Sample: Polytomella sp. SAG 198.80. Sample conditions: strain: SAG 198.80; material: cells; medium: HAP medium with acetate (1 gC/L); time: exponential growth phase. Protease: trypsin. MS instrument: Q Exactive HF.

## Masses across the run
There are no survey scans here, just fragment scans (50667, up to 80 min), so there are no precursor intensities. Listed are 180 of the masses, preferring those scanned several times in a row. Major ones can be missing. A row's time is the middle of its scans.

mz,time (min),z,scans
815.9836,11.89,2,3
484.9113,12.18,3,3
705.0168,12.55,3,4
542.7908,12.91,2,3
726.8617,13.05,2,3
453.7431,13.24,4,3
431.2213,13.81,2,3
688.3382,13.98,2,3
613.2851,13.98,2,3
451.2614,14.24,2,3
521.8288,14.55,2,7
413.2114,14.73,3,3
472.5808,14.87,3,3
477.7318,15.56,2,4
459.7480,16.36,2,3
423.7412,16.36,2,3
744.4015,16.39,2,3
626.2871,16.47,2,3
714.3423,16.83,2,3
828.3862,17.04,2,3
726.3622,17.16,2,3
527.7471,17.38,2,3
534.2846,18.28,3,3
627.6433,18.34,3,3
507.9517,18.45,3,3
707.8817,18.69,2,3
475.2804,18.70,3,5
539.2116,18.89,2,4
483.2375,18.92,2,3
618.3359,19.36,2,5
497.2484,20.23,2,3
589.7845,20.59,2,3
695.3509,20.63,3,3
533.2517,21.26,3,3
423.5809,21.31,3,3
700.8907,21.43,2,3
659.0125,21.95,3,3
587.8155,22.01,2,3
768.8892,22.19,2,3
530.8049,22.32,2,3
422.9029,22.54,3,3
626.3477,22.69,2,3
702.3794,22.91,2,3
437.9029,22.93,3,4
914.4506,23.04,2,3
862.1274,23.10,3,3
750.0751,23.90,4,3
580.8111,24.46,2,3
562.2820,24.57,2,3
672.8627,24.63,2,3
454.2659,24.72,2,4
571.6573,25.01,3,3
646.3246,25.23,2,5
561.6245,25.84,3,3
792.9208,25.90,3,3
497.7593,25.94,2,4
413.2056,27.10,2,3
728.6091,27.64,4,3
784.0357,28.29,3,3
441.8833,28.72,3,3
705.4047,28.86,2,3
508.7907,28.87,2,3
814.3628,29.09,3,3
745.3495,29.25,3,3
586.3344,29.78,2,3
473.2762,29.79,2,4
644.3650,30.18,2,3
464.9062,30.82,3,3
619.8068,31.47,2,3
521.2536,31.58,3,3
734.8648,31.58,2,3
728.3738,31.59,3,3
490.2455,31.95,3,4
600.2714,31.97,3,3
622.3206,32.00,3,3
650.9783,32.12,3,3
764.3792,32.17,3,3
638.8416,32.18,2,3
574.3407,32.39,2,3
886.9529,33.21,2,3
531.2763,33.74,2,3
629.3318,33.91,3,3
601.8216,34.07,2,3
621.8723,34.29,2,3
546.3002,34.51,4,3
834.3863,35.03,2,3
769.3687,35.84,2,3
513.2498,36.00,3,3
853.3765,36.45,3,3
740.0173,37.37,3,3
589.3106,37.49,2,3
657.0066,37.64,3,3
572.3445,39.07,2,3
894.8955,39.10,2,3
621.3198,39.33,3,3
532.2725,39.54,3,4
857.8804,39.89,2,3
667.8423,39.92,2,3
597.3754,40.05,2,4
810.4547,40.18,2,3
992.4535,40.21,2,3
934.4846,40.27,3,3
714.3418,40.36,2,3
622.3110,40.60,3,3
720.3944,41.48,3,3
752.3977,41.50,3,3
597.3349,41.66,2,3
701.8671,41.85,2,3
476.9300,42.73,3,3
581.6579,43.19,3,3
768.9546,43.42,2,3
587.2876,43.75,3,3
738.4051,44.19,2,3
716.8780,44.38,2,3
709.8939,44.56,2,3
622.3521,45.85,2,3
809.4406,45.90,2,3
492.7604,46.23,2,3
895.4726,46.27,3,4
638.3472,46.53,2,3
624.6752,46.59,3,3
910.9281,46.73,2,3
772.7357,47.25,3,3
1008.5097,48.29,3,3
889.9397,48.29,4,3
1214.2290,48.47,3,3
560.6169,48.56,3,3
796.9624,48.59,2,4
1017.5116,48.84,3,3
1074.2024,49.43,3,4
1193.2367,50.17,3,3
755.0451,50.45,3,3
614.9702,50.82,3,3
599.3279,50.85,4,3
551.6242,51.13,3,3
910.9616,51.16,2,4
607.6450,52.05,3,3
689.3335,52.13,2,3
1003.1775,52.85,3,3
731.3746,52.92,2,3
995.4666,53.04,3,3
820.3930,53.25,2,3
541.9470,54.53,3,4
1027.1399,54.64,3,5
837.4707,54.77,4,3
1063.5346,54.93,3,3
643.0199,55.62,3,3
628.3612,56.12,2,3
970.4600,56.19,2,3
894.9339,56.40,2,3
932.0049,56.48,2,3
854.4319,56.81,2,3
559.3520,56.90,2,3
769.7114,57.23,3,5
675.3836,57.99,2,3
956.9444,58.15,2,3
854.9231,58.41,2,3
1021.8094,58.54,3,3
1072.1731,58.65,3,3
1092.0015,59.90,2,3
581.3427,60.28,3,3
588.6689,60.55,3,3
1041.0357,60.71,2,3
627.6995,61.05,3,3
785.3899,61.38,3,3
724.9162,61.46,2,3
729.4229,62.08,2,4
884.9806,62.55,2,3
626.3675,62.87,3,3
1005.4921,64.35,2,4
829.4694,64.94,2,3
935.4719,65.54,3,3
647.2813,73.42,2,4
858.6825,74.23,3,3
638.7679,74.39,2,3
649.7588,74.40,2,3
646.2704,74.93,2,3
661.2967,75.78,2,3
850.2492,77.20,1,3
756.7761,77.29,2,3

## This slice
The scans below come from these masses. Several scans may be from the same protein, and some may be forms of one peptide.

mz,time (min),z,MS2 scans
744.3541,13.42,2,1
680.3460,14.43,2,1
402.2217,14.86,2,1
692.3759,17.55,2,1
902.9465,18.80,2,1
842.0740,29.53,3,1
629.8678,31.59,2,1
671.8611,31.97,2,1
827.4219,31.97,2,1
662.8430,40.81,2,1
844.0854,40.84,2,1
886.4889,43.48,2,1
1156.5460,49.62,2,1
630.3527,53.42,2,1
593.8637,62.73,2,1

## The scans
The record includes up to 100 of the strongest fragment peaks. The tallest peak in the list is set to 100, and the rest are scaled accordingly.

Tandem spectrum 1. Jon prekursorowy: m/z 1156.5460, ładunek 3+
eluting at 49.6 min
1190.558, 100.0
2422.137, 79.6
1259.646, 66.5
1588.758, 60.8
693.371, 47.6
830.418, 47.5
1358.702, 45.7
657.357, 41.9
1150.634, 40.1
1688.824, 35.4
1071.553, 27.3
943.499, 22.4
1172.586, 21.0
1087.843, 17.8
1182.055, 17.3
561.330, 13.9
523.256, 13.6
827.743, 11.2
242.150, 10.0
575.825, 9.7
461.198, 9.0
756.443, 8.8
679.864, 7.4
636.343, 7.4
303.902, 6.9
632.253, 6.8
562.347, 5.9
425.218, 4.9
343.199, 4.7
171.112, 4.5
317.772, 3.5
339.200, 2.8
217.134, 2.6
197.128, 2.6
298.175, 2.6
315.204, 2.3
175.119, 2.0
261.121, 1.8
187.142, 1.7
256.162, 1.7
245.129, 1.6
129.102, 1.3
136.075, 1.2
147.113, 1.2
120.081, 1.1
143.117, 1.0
Proposed peptide: VAALTGTEGDATPFTDMTVDDVSTQLHGLGYQR at M+1 - 90%
Protein: DNA-directed RNA polymerase subunit beta (PPAR00522_LOCUS4859, A0A7S0YCC4, Polytomella parva)
Peak labels:
ion	m/z
immonium F	120.081
immonium Y	136.075
a2	143.117
b2	171.112
y1	175.119
internal PF-CO	217.134
b3	242.150
internal PF	245.129
internal AAL	256.162
internal TQL	343.199
internal PFTD	461.198
y4	523.256
y5	636.343
y12++	679.864
y6	693.371
y7	830.418
y8	943.499
y9	1071.553
y21-NH3++	1182.055
y21++	1190.558
y11	1259.646
y12	1358.702
y14	1588.758

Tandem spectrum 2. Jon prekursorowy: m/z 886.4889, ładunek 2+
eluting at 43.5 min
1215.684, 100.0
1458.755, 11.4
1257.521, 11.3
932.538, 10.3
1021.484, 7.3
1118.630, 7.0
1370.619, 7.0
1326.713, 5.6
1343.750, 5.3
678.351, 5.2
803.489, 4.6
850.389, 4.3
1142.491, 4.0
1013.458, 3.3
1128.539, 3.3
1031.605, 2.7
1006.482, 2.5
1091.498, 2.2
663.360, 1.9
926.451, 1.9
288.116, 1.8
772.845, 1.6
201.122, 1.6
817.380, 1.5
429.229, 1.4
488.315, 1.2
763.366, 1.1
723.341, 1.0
Proposed peptide: VTIDQPSVETTISILR - 99%
Protein: AAA+ ATPase domain-containing protein (PPAR00522_LOCUS14052, A0A7S0V7E5, Polytomella parva)
Peak labels:
ion	m/z
b2	201.122
b4	429.229
y4	488.315
y12-H2O++	663.360
y7	803.489
y8	932.538
y9	1031.605
y10	1118.630
y11	1215.684
y12-NH3	1326.713
y12	1343.750
y13	1458.755

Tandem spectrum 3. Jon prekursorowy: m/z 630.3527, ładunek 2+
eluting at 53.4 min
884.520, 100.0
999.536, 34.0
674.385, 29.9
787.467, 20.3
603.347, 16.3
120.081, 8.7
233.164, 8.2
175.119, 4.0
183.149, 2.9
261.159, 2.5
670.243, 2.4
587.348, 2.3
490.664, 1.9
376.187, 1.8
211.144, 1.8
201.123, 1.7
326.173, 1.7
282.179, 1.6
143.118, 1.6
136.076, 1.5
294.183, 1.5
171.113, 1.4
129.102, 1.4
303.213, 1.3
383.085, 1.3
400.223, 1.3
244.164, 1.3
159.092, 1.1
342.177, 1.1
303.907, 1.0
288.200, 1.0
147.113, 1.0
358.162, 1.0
Proposed peptide: FLDPLASVLER - 99%
Protein: Uncharacterized protein (PPAR00522_LOCUS6942, A0A7S0USD1, Polytomella parva)
Peak labels:
ion	m/z
immonium F	120.081
y1	175.119
internal PL-CO	183.149
internal PL	211.144
a2	233.164
b2	261.159
internal PLA	282.179
internal LDP	326.173
b3	376.187
y3-NH3	400.223
y5	603.347
y6	674.385
y7	787.467
y8	884.520
y9	999.536

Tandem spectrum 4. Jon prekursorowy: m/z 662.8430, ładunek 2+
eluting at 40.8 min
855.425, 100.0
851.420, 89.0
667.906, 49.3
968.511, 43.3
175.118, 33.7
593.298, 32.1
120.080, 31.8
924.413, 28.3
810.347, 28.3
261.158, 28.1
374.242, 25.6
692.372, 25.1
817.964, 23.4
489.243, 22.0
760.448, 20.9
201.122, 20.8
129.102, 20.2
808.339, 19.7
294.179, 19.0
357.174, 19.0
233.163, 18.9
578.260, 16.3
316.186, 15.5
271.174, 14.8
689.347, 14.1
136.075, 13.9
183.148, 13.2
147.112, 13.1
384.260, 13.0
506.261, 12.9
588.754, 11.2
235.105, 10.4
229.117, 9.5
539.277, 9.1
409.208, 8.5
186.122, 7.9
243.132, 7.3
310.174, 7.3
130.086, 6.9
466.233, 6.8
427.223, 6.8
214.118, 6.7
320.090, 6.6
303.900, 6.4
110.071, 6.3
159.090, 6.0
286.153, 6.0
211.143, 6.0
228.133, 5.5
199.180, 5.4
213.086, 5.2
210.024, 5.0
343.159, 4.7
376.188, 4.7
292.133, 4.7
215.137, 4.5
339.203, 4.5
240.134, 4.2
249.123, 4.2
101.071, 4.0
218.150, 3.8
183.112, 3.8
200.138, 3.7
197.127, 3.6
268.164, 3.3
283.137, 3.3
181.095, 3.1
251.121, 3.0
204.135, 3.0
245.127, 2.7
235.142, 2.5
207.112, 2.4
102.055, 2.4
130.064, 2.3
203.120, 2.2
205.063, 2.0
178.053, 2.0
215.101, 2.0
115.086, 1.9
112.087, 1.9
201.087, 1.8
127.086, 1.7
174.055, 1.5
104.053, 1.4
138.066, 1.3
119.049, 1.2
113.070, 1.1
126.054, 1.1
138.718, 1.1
Proposed peptide: DIQIYVSPFSR - 90%
Protein: Phosphoglycerate mutase (PPAR00522_LOCUS390, A0A7S0Y9B0, Polytomella parva)
Peak labels:
ion	m/z
immonium Q	101.071
immonium R-NH3	112.087
immonium F	120.080
immonium Y	136.075
y1	175.118
a2	201.122
b2	229.117
b3	357.174
y4-NH3	489.243
y5	593.298
y6	692.372
y7	855.425
y8	968.511

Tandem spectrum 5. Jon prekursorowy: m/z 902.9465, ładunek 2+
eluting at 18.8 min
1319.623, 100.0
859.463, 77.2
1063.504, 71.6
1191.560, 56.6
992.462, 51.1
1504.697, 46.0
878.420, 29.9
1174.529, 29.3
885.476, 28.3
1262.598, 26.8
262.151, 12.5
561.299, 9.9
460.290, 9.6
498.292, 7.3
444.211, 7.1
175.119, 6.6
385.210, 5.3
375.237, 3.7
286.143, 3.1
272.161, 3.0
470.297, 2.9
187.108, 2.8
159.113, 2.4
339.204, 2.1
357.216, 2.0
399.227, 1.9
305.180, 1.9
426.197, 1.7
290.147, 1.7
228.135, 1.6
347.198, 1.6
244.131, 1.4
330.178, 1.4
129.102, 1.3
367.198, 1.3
Proposed peptide: SVLGGAGAQANSTESALDR at M+1 - 99%
Protein: AAA+ ATPase domain-containing protein (PPAR00522_LOCUS14052, A0A7S0V7E5, Polytomella parva)
Peak labels:
ion	m/z
a2	159.113
y1	175.119
b2	187.108
internal LGG	228.135
internal SAL	272.161
y2	290.147
b4-H2O	339.204
b4	357.216
y5	561.299
y8	878.420
y9	992.462
y10	1063.504
y11-NH3	1174.529
y11	1191.560
y12	1262.598
y13	1319.623
y16	1504.697

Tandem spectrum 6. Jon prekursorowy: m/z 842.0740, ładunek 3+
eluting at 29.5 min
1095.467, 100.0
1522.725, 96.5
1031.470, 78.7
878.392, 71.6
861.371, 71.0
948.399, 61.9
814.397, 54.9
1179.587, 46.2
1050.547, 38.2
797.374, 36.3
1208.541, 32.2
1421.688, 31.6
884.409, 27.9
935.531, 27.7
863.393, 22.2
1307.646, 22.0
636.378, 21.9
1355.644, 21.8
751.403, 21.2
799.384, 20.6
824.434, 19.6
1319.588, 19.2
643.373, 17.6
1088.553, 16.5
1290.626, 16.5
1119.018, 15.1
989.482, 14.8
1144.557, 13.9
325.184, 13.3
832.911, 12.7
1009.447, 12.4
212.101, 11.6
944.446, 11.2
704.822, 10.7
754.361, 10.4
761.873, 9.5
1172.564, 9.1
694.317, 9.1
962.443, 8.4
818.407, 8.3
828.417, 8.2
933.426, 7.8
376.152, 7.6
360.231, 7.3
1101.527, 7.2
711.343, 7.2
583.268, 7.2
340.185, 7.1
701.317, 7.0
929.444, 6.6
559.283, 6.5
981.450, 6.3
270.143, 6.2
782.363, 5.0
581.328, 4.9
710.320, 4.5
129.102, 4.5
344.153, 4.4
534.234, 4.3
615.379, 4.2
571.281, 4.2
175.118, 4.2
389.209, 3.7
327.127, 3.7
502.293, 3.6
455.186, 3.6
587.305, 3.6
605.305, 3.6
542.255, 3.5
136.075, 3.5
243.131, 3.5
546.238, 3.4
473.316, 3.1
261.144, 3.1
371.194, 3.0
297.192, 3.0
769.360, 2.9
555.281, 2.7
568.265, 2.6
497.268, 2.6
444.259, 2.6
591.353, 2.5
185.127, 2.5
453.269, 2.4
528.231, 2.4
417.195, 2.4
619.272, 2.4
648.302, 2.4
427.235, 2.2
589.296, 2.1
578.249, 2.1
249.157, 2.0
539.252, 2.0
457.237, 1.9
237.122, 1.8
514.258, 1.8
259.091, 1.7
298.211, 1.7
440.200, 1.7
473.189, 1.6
Proposed peptide: SSIEESQQITNQEDALDYIGKR - 99%
Protein: DNA-directed RNA polymerase subunit beta (PPAR00522_LOCUS4859, A0A7S0YCC4, Polytomella parva)
Peak labels:
ion	m/z
immonium Y	136.075
y1	175.118
b3-H2O	270.143
internal SQQ	344.153
y3	360.231
b4	417.195
internal SQQI	457.237
y4	473.316
b5-H2O	528.231
b5	546.238
y5	636.378
y12++	711.343
y6	751.403
y13++	761.873
y14++	818.407
y8	935.531
y9	1050.547
y19++	1119.018
y10	1179.587
y11-NH3	1290.626
y11	1307.646
y12	1421.688
y13	1522.725

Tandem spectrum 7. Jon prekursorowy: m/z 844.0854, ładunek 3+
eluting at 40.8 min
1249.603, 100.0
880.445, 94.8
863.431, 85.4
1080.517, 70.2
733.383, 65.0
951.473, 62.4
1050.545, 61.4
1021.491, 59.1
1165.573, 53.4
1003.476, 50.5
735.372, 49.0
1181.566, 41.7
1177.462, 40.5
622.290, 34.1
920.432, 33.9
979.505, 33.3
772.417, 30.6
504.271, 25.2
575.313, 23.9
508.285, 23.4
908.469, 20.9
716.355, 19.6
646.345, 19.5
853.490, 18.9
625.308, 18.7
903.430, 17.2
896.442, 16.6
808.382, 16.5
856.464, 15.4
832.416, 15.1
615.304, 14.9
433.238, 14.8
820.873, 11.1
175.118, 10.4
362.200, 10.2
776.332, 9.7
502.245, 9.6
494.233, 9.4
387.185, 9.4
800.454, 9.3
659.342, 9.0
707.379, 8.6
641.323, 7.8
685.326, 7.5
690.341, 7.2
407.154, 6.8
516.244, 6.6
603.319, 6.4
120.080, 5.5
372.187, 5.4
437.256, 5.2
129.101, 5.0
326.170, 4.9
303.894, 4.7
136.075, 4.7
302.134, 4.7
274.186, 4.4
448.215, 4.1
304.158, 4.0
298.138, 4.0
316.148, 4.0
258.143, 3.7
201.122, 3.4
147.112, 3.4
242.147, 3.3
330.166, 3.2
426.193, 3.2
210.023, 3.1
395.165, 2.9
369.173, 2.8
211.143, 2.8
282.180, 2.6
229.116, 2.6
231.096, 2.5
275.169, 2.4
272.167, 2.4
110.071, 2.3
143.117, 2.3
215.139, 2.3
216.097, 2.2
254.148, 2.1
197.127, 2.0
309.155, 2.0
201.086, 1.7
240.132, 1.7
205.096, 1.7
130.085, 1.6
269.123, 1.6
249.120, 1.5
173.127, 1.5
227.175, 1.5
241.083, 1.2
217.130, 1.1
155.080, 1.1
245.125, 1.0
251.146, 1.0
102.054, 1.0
Proposed peptide: GAVEHQLQGTLDVTEAFSAAAASQK at M+1 - 99%
Protein: Kinesin-like protein (PPAR00522_LOCUS15796, A0A7S0V742, Polytomella parva)
Peak labels:
ion	m/z
immonium E	102.054
immonium H	110.071
immonium F	120.080
y1-H2O	129.101
y1-NH3	130.085
y1	147.112
internal VT-CO	173.127
internal TL-H2O	197.127
internal EA	201.086
internal VT	201.122
internal TL	215.139
internal SQ	216.097
internal VE	229.116
internal TE	231.096
internal QL	242.147
y2-NH3	258.143
y2	275.169
internal DVT-H2O	298.138
internal TEA	302.134
internal DVT	316.148
internal TLD	330.166
y3	362.200
internal GTLD	387.185
internal EHQ	395.165
y4	433.238
b5	494.233
b10-H2O++	502.245
y5	504.271
y6	575.313
b6	622.290
b12++	625.308
y7	646.345
a7	707.379
y8-NH3	716.355
y8	733.383
b7	735.372
b8	863.431
y9	880.445
b9-NH3	903.430
y10	951.473
b10-H2O	1003.476
b10	1021.491
y11	1080.517
y12	1181.566
b12	1249.603

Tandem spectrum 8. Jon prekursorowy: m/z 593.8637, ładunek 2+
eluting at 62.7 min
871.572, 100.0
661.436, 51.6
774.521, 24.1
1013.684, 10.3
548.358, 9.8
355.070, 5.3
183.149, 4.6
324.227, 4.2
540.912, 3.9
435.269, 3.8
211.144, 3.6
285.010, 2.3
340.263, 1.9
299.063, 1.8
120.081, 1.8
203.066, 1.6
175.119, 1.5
Proposed peptide: SDIPILILFR - 99%
Protein: DNA-directed RNA polymerase subunit beta (PPAR00522_LOCUS4859, A0A7S0YCC4, Polytomella parva)
Peak labels:
ion	m/z
immonium F	120.081
y1	175.119
internal IP-CO	183.149
b2	203.066
internal IP	211.144
internal IPI	324.227
y3	435.269
y4	548.358
y5	661.436
y6	774.521
y7	871.572

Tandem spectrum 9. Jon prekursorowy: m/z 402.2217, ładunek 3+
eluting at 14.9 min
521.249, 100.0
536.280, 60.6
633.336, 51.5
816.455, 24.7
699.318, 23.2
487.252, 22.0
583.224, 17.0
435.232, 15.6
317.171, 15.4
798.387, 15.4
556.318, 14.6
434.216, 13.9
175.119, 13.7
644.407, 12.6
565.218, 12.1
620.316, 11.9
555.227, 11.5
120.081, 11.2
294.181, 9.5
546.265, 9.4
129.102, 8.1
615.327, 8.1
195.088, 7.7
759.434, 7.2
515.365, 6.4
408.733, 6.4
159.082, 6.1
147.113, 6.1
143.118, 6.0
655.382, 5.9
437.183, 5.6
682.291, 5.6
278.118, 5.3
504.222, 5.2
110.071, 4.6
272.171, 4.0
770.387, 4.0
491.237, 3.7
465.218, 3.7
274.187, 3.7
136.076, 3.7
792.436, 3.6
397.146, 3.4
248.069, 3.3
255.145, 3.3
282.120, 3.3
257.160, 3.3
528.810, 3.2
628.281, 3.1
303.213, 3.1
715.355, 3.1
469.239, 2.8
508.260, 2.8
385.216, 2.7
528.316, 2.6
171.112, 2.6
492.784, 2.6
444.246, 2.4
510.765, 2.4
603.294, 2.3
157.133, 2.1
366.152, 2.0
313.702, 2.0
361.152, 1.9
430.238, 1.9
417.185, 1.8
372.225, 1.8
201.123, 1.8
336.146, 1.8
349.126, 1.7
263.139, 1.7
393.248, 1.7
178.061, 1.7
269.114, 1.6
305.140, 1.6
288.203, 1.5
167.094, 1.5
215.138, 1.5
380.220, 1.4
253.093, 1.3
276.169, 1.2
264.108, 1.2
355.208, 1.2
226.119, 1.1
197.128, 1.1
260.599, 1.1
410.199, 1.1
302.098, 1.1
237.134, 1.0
Proposed peptide: IANNHVYVFK - 90%
Protein: DNA-directed RNA polymerase subunit beta (PPAR00522_LOCUS4859, A0A7S0YCC4, Polytomella parva)
Peak labels:
ion	m/z
immonium H	110.071
immonium F	120.081
y1-H2O	129.102
immonium Y	136.076
y1	147.113
a2	157.133
y3++	197.128
y2-H2O	276.169
y2	294.181
y3	393.248
y8++	510.765
y4	556.318
y5	655.382
y6	792.436

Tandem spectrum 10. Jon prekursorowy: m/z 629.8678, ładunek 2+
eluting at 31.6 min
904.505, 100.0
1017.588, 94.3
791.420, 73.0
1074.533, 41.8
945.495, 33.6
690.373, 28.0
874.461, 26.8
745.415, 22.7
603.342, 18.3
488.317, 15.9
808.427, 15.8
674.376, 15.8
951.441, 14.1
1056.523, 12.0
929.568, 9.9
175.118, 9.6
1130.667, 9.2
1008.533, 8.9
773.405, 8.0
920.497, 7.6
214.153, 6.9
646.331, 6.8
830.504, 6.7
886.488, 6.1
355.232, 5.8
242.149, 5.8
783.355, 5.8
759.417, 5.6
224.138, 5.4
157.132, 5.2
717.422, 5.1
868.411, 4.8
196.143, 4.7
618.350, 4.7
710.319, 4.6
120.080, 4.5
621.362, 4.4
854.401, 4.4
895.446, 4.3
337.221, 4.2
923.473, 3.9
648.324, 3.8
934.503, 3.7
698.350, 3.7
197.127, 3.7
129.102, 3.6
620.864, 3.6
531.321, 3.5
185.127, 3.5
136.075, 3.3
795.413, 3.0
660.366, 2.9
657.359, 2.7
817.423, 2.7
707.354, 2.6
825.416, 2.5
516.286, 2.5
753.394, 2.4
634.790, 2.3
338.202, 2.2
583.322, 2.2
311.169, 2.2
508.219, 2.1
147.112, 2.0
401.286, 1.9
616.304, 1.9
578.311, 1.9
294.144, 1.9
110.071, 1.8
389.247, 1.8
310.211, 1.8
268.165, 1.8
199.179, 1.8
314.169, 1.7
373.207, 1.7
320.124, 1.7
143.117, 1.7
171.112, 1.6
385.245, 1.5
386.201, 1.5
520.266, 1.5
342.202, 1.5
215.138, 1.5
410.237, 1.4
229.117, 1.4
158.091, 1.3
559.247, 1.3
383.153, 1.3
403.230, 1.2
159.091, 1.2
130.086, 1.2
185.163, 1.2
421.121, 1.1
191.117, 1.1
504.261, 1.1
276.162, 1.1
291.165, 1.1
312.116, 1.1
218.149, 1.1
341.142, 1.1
Proposed peptide: QLILTSDVITR - 99%
Protein: DNA-directed RNA polymerase subunit beta (PPAR00522_LOCUS4859, A0A7S0YCC4, Polytomella parva)
Peak labels:
ion	m/z
y1-NH3	158.091
y1	175.118
internal LT-H2O	197.127
a2	214.153
internal LT	215.138
b2-H2O	224.138
b2	242.149
y2	276.162
b3-H2O	337.221
b3-NH3	338.202
b3	355.232
y3	389.247
y4	488.317
y5	603.342
precursor-H2O++	620.864
precursor-H2O++ isotope	621.362
y6	690.373
y7-H2O	773.405
y7	791.420
y8-H2O	886.488
y8	904.505
y9	1017.588
y10	1130.667

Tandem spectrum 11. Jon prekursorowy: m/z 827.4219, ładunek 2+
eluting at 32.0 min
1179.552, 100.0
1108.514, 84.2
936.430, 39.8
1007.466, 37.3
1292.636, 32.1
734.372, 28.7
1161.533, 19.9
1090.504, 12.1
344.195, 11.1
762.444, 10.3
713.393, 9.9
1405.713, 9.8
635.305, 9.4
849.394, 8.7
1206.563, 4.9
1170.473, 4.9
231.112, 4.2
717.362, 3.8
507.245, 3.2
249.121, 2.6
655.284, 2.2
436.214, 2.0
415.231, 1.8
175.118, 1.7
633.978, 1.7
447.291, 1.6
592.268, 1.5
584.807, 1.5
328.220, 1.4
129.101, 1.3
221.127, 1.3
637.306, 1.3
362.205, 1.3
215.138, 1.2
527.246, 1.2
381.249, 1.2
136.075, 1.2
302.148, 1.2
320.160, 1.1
Proposed peptide: FTLLATASDVQASSSR - 99%
Protein: Kinesin-like protein (PPAR00522_LOCUS15796, A0A7S0V742, Polytomella parva)
Peak labels:
ion	m/z
y1	175.118
internal TL	215.138
a2	221.127
b2-H2O	231.112
b2	249.121
internal TLL	328.220
b3-H2O	344.195
b3	362.205
y4	436.214
y5	507.245
y6	635.305
y7	734.372
y8	849.394
y9	936.430
y10	1007.466
y11-H2O	1090.504
y11	1108.514
y12-H2O	1161.533
y12	1179.552
y13	1292.636
y14	1405.713

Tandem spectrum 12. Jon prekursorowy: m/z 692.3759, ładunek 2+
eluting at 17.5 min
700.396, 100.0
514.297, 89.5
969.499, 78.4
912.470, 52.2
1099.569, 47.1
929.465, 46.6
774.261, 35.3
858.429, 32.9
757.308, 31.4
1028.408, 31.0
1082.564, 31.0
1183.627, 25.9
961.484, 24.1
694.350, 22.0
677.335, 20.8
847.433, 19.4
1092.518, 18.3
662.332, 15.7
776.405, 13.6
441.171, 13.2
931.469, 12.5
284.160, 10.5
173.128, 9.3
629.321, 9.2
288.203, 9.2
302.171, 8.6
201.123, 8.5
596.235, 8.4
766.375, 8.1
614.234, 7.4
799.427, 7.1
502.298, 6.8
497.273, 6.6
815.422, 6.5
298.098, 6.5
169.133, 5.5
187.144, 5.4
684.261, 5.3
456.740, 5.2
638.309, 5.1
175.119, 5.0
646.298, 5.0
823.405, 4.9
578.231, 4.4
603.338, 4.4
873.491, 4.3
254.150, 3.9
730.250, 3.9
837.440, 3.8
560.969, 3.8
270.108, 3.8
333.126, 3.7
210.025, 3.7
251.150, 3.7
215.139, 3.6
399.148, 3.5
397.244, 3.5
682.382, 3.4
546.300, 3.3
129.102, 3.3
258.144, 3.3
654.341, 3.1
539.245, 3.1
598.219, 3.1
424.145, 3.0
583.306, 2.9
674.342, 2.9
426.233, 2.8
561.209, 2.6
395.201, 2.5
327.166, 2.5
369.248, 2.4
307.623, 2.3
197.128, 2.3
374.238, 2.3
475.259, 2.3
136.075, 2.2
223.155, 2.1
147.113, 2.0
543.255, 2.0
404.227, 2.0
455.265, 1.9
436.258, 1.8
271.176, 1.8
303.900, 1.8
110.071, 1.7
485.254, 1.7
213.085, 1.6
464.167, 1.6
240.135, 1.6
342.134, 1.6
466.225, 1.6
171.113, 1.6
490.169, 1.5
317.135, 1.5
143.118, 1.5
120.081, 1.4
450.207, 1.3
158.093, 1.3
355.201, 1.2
Proposed peptide: TVTLGPDPTGAVQK - 99%
Protein: DNA-directed RNA polymerase subunit beta (PPAR00522_LOCUS4859, A0A7S0YCC4, Polytomella parva)
Peak labels:
ion	m/z
y1-H2O	129.102
y1	147.113
a2	173.128
b2	201.123
y2-NH3	258.144
internal GPD	270.108
b3-H2O	284.160
b3	302.171
internal PTGA	327.166
y3	374.238
b4-H2O	397.244
internal PTGAV	426.233
y9++	456.740
y10++	485.254
y5	502.298
internal PDPTGA	539.245
y12-H2O++	583.306
y6	603.338
y7-H2O	682.382
y7	700.396
y8	815.422
y9	912.470
y10	969.499
y11	1082.564
y12	1183.627

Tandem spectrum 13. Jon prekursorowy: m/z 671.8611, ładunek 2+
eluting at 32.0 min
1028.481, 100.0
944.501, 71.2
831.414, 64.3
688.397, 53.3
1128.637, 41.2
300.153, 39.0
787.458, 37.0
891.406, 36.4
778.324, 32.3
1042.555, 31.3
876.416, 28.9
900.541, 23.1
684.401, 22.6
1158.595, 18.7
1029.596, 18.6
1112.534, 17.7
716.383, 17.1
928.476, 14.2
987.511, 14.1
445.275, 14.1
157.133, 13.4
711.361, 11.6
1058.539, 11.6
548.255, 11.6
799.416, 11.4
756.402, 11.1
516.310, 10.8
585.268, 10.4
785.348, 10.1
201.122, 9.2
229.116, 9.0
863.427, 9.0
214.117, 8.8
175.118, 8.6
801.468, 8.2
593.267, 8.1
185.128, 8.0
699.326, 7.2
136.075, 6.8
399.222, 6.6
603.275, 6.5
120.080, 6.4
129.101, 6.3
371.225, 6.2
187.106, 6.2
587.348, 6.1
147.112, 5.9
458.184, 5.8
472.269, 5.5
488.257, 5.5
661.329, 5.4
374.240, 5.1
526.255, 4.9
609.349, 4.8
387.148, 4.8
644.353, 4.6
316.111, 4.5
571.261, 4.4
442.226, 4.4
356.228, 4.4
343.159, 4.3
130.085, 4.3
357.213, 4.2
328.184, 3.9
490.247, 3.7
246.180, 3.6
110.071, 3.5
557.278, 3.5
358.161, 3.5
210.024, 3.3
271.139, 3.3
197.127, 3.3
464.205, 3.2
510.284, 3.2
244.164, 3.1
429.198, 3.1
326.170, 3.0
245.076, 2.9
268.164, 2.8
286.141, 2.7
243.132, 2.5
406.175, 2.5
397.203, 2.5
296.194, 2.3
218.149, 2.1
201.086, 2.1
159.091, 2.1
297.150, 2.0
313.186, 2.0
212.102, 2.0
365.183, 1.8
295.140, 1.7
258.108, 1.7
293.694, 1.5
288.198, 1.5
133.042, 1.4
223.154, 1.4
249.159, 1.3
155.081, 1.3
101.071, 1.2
Proposed peptide: AIDVIDEAAAQVK - 99%
Protein: AAA+ ATPase domain-containing protein (PPAR00522_LOCUS14052, A0A7S0V7E5, Polytomella parva)
Peak labels:
ion	m/z
immonium Q	101.071
y1-H2O	129.101
y1-NH3	130.085
y1	147.112
a2	157.133
b2	185.128
internal AAA	214.117
y2	246.180
internal AAQ	271.139
b3	300.153
internal DEA	316.111
internal IDV	328.184
internal EAAA	343.159
y3-H2O	356.228
y3-NH3	357.213
internal IDE	358.161
a4	371.225
y3	374.240
internal DEAA	387.148
b4	399.222
internal IDEA	429.198
y4	445.275
y5	516.310
y6	587.348
y7	716.383
y8	831.414
y9	944.501
y11	1158.595

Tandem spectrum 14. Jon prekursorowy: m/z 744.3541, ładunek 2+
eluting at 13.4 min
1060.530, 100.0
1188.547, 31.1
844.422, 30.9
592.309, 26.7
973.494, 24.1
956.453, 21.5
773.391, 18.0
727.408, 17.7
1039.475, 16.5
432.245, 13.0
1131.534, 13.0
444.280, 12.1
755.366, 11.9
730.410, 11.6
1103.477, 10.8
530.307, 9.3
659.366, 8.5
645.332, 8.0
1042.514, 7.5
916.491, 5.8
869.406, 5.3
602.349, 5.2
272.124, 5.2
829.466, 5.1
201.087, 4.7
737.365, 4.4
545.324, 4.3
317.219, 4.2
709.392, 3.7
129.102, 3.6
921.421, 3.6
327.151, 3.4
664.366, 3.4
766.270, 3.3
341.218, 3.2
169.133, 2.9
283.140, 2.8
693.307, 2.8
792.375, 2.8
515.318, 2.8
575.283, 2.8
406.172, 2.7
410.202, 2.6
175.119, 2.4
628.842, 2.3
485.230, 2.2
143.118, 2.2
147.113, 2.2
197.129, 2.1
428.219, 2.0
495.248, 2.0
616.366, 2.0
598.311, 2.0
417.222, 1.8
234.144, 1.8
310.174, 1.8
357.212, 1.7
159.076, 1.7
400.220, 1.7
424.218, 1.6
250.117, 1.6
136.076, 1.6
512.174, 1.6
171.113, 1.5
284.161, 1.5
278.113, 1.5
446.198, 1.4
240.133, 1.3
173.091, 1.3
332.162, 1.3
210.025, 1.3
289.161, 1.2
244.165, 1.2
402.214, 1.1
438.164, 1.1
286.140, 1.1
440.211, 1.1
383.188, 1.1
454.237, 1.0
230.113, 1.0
Proposed peptide: GLEGASEAQDLQNR - 99%
Protein: Kinesin-like protein (PPAR00522_LOCUS15796, A0A7S0V742, Polytomella parva)
Peak labels:
ion	m/z
a2	143.118
b2	171.113
y1	175.119
y2	289.161
a5	400.220
b5-H2O	410.202
y3	417.222
b5	428.219
y4	530.307
y5	645.332
y6-H2O	755.366
y6	773.391
y7	844.422
y8-NH3	956.453
y10	1131.534
y11	1188.547

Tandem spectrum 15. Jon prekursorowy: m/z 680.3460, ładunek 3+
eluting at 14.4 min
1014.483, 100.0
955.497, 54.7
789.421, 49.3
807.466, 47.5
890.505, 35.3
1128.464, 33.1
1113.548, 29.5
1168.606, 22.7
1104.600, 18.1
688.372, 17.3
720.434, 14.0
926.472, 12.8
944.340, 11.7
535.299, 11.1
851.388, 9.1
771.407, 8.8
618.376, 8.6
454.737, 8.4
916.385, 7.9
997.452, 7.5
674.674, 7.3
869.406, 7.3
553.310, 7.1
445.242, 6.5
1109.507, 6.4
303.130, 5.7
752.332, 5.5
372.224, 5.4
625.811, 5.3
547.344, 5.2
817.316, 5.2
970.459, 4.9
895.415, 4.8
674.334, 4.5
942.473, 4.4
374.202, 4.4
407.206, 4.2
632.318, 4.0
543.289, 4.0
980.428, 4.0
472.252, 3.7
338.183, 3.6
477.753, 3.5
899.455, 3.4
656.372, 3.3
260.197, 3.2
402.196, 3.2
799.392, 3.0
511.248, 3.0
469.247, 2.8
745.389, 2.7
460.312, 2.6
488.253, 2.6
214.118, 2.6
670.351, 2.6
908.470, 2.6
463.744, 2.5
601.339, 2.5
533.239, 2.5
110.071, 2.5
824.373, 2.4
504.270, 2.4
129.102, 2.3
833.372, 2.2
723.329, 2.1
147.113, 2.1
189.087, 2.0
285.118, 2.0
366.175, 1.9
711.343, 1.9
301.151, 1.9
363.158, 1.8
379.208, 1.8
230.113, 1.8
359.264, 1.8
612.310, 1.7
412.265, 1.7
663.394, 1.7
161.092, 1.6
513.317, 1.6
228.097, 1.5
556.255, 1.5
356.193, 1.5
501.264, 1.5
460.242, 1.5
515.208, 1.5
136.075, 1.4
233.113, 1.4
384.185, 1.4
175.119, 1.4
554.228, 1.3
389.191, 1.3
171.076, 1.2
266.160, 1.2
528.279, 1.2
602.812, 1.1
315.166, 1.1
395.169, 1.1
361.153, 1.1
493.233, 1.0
Proposed peptide: TRVDALNEDVHTSIANQR - 99%
Protein: Kinesin-like protein (PPAR00522_LOCUS15796, A0A7S0V742, Polytomella parva)
Peak labels:
ion	m/z
immonium H	110.071
y1	175.119
internal VHT	338.183
y8-H2O++	454.737
y8++	463.744
b4	472.252
y4	488.253
y9-H2O++	504.270
b5	543.289
y5	601.339
b11++	625.811
b6	656.372
precursor-H2O+++	674.334
precursor-NH3+++	674.674
y6	688.372
b13-NH3++	711.343
y7-H2O	771.407
y7	789.421
b8	899.455
y8-H2O	908.470
y8	926.472
b9-NH3	997.452
b9	1014.483
b10	1113.548

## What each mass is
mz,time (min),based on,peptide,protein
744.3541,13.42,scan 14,GLEGASEAQDLQNR,Kinesin-like protein (A0A7S0V742)
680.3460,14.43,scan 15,TRVDALNEDVHTSIANQR,Kinesin-like protein (A0A7S0V742)
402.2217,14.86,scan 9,IANNHVYVFK,DNA-directed RNA polymerase subunit beta (A0A7S0YCC4)
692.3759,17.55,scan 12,TVTLGPDPTGAVQK,DNA-directed RNA polymerase subunit beta (A0A7S0YCC4)
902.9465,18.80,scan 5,SVLGGAGAQANSTESALDR at M+1,AAA+ ATPase domain-containing protein (A0A7S0V7E5)
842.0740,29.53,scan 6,SSIEESQQITNQEDALDYIGKR,DNA-directed RNA polymerase subunit beta (A0A7S0YCC4)
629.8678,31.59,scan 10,QLILTSDVITR,DNA-directed RNA polymerase subunit beta (A0A7S0YCC4)
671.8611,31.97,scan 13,AIDVIDEAAAQVK,AAA+ ATPase domain-containing protein (A0A7S0V7E5)
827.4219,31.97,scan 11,FTLLATASDVQASSSR,Kinesin-like protein (A0A7S0V742)
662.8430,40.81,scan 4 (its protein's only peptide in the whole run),DIQIYVSPFSR,Phosphoglycerate mutase (A0A7S0Y9B0) (rests on one peptide)
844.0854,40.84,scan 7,GAVEHQLQGTLDVTEAFSAAAASQK at M+1,Kinesin-like protein (A0A7S0V742)
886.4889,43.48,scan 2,VTIDQPSVETTISILR,AAA+ ATPase domain-containing protein (A0A7S0V7E5)
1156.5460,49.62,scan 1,VAALTGTEGDATPFTDMTVDDVSTQLHGLGYQR at M+1,DNA-directed RNA polymerase subunit beta (A0A7S0YCC4)
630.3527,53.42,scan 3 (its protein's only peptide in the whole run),FLDPLASVLER,Uncharacterized protein (A0A7S0USD1) (rests on one peptide)
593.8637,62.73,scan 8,SDIPILILFR,DNA-directed RNA polymerase subunit beta (A0A7S0YCC4)

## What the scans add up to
- Scans 1, 6, 8, 9, 10 and 12: 6 peptides of DNA-directed RNA polymerase subunit beta (PPAR00522_LOCUS4859, A0A7S0YCC4, Polytomella parva). These scans cover residues 206-215, 275-284, 313-334, 446-456, 947-960 and 1063-1095 of its 1246 residues.
- Scans 2, 5 and 13: 3 peptides of AAA+ ATPase domain-containing protein (PPAR00522_LOCUS14052, A0A7S0V7E5, Polytomella parva). These scans cover residues 103-121, 296-311 and 350-362 of its 464 residues.
- Scans 7, 11, 14 and 15: 4 peptides of Kinesin-like protein (PPAR00522_LOCUS15796, A0A7S0V742, Polytomella parva). These scans cover residues 534-551, 680-695, 771-784 and 820-844 of its 991 residues.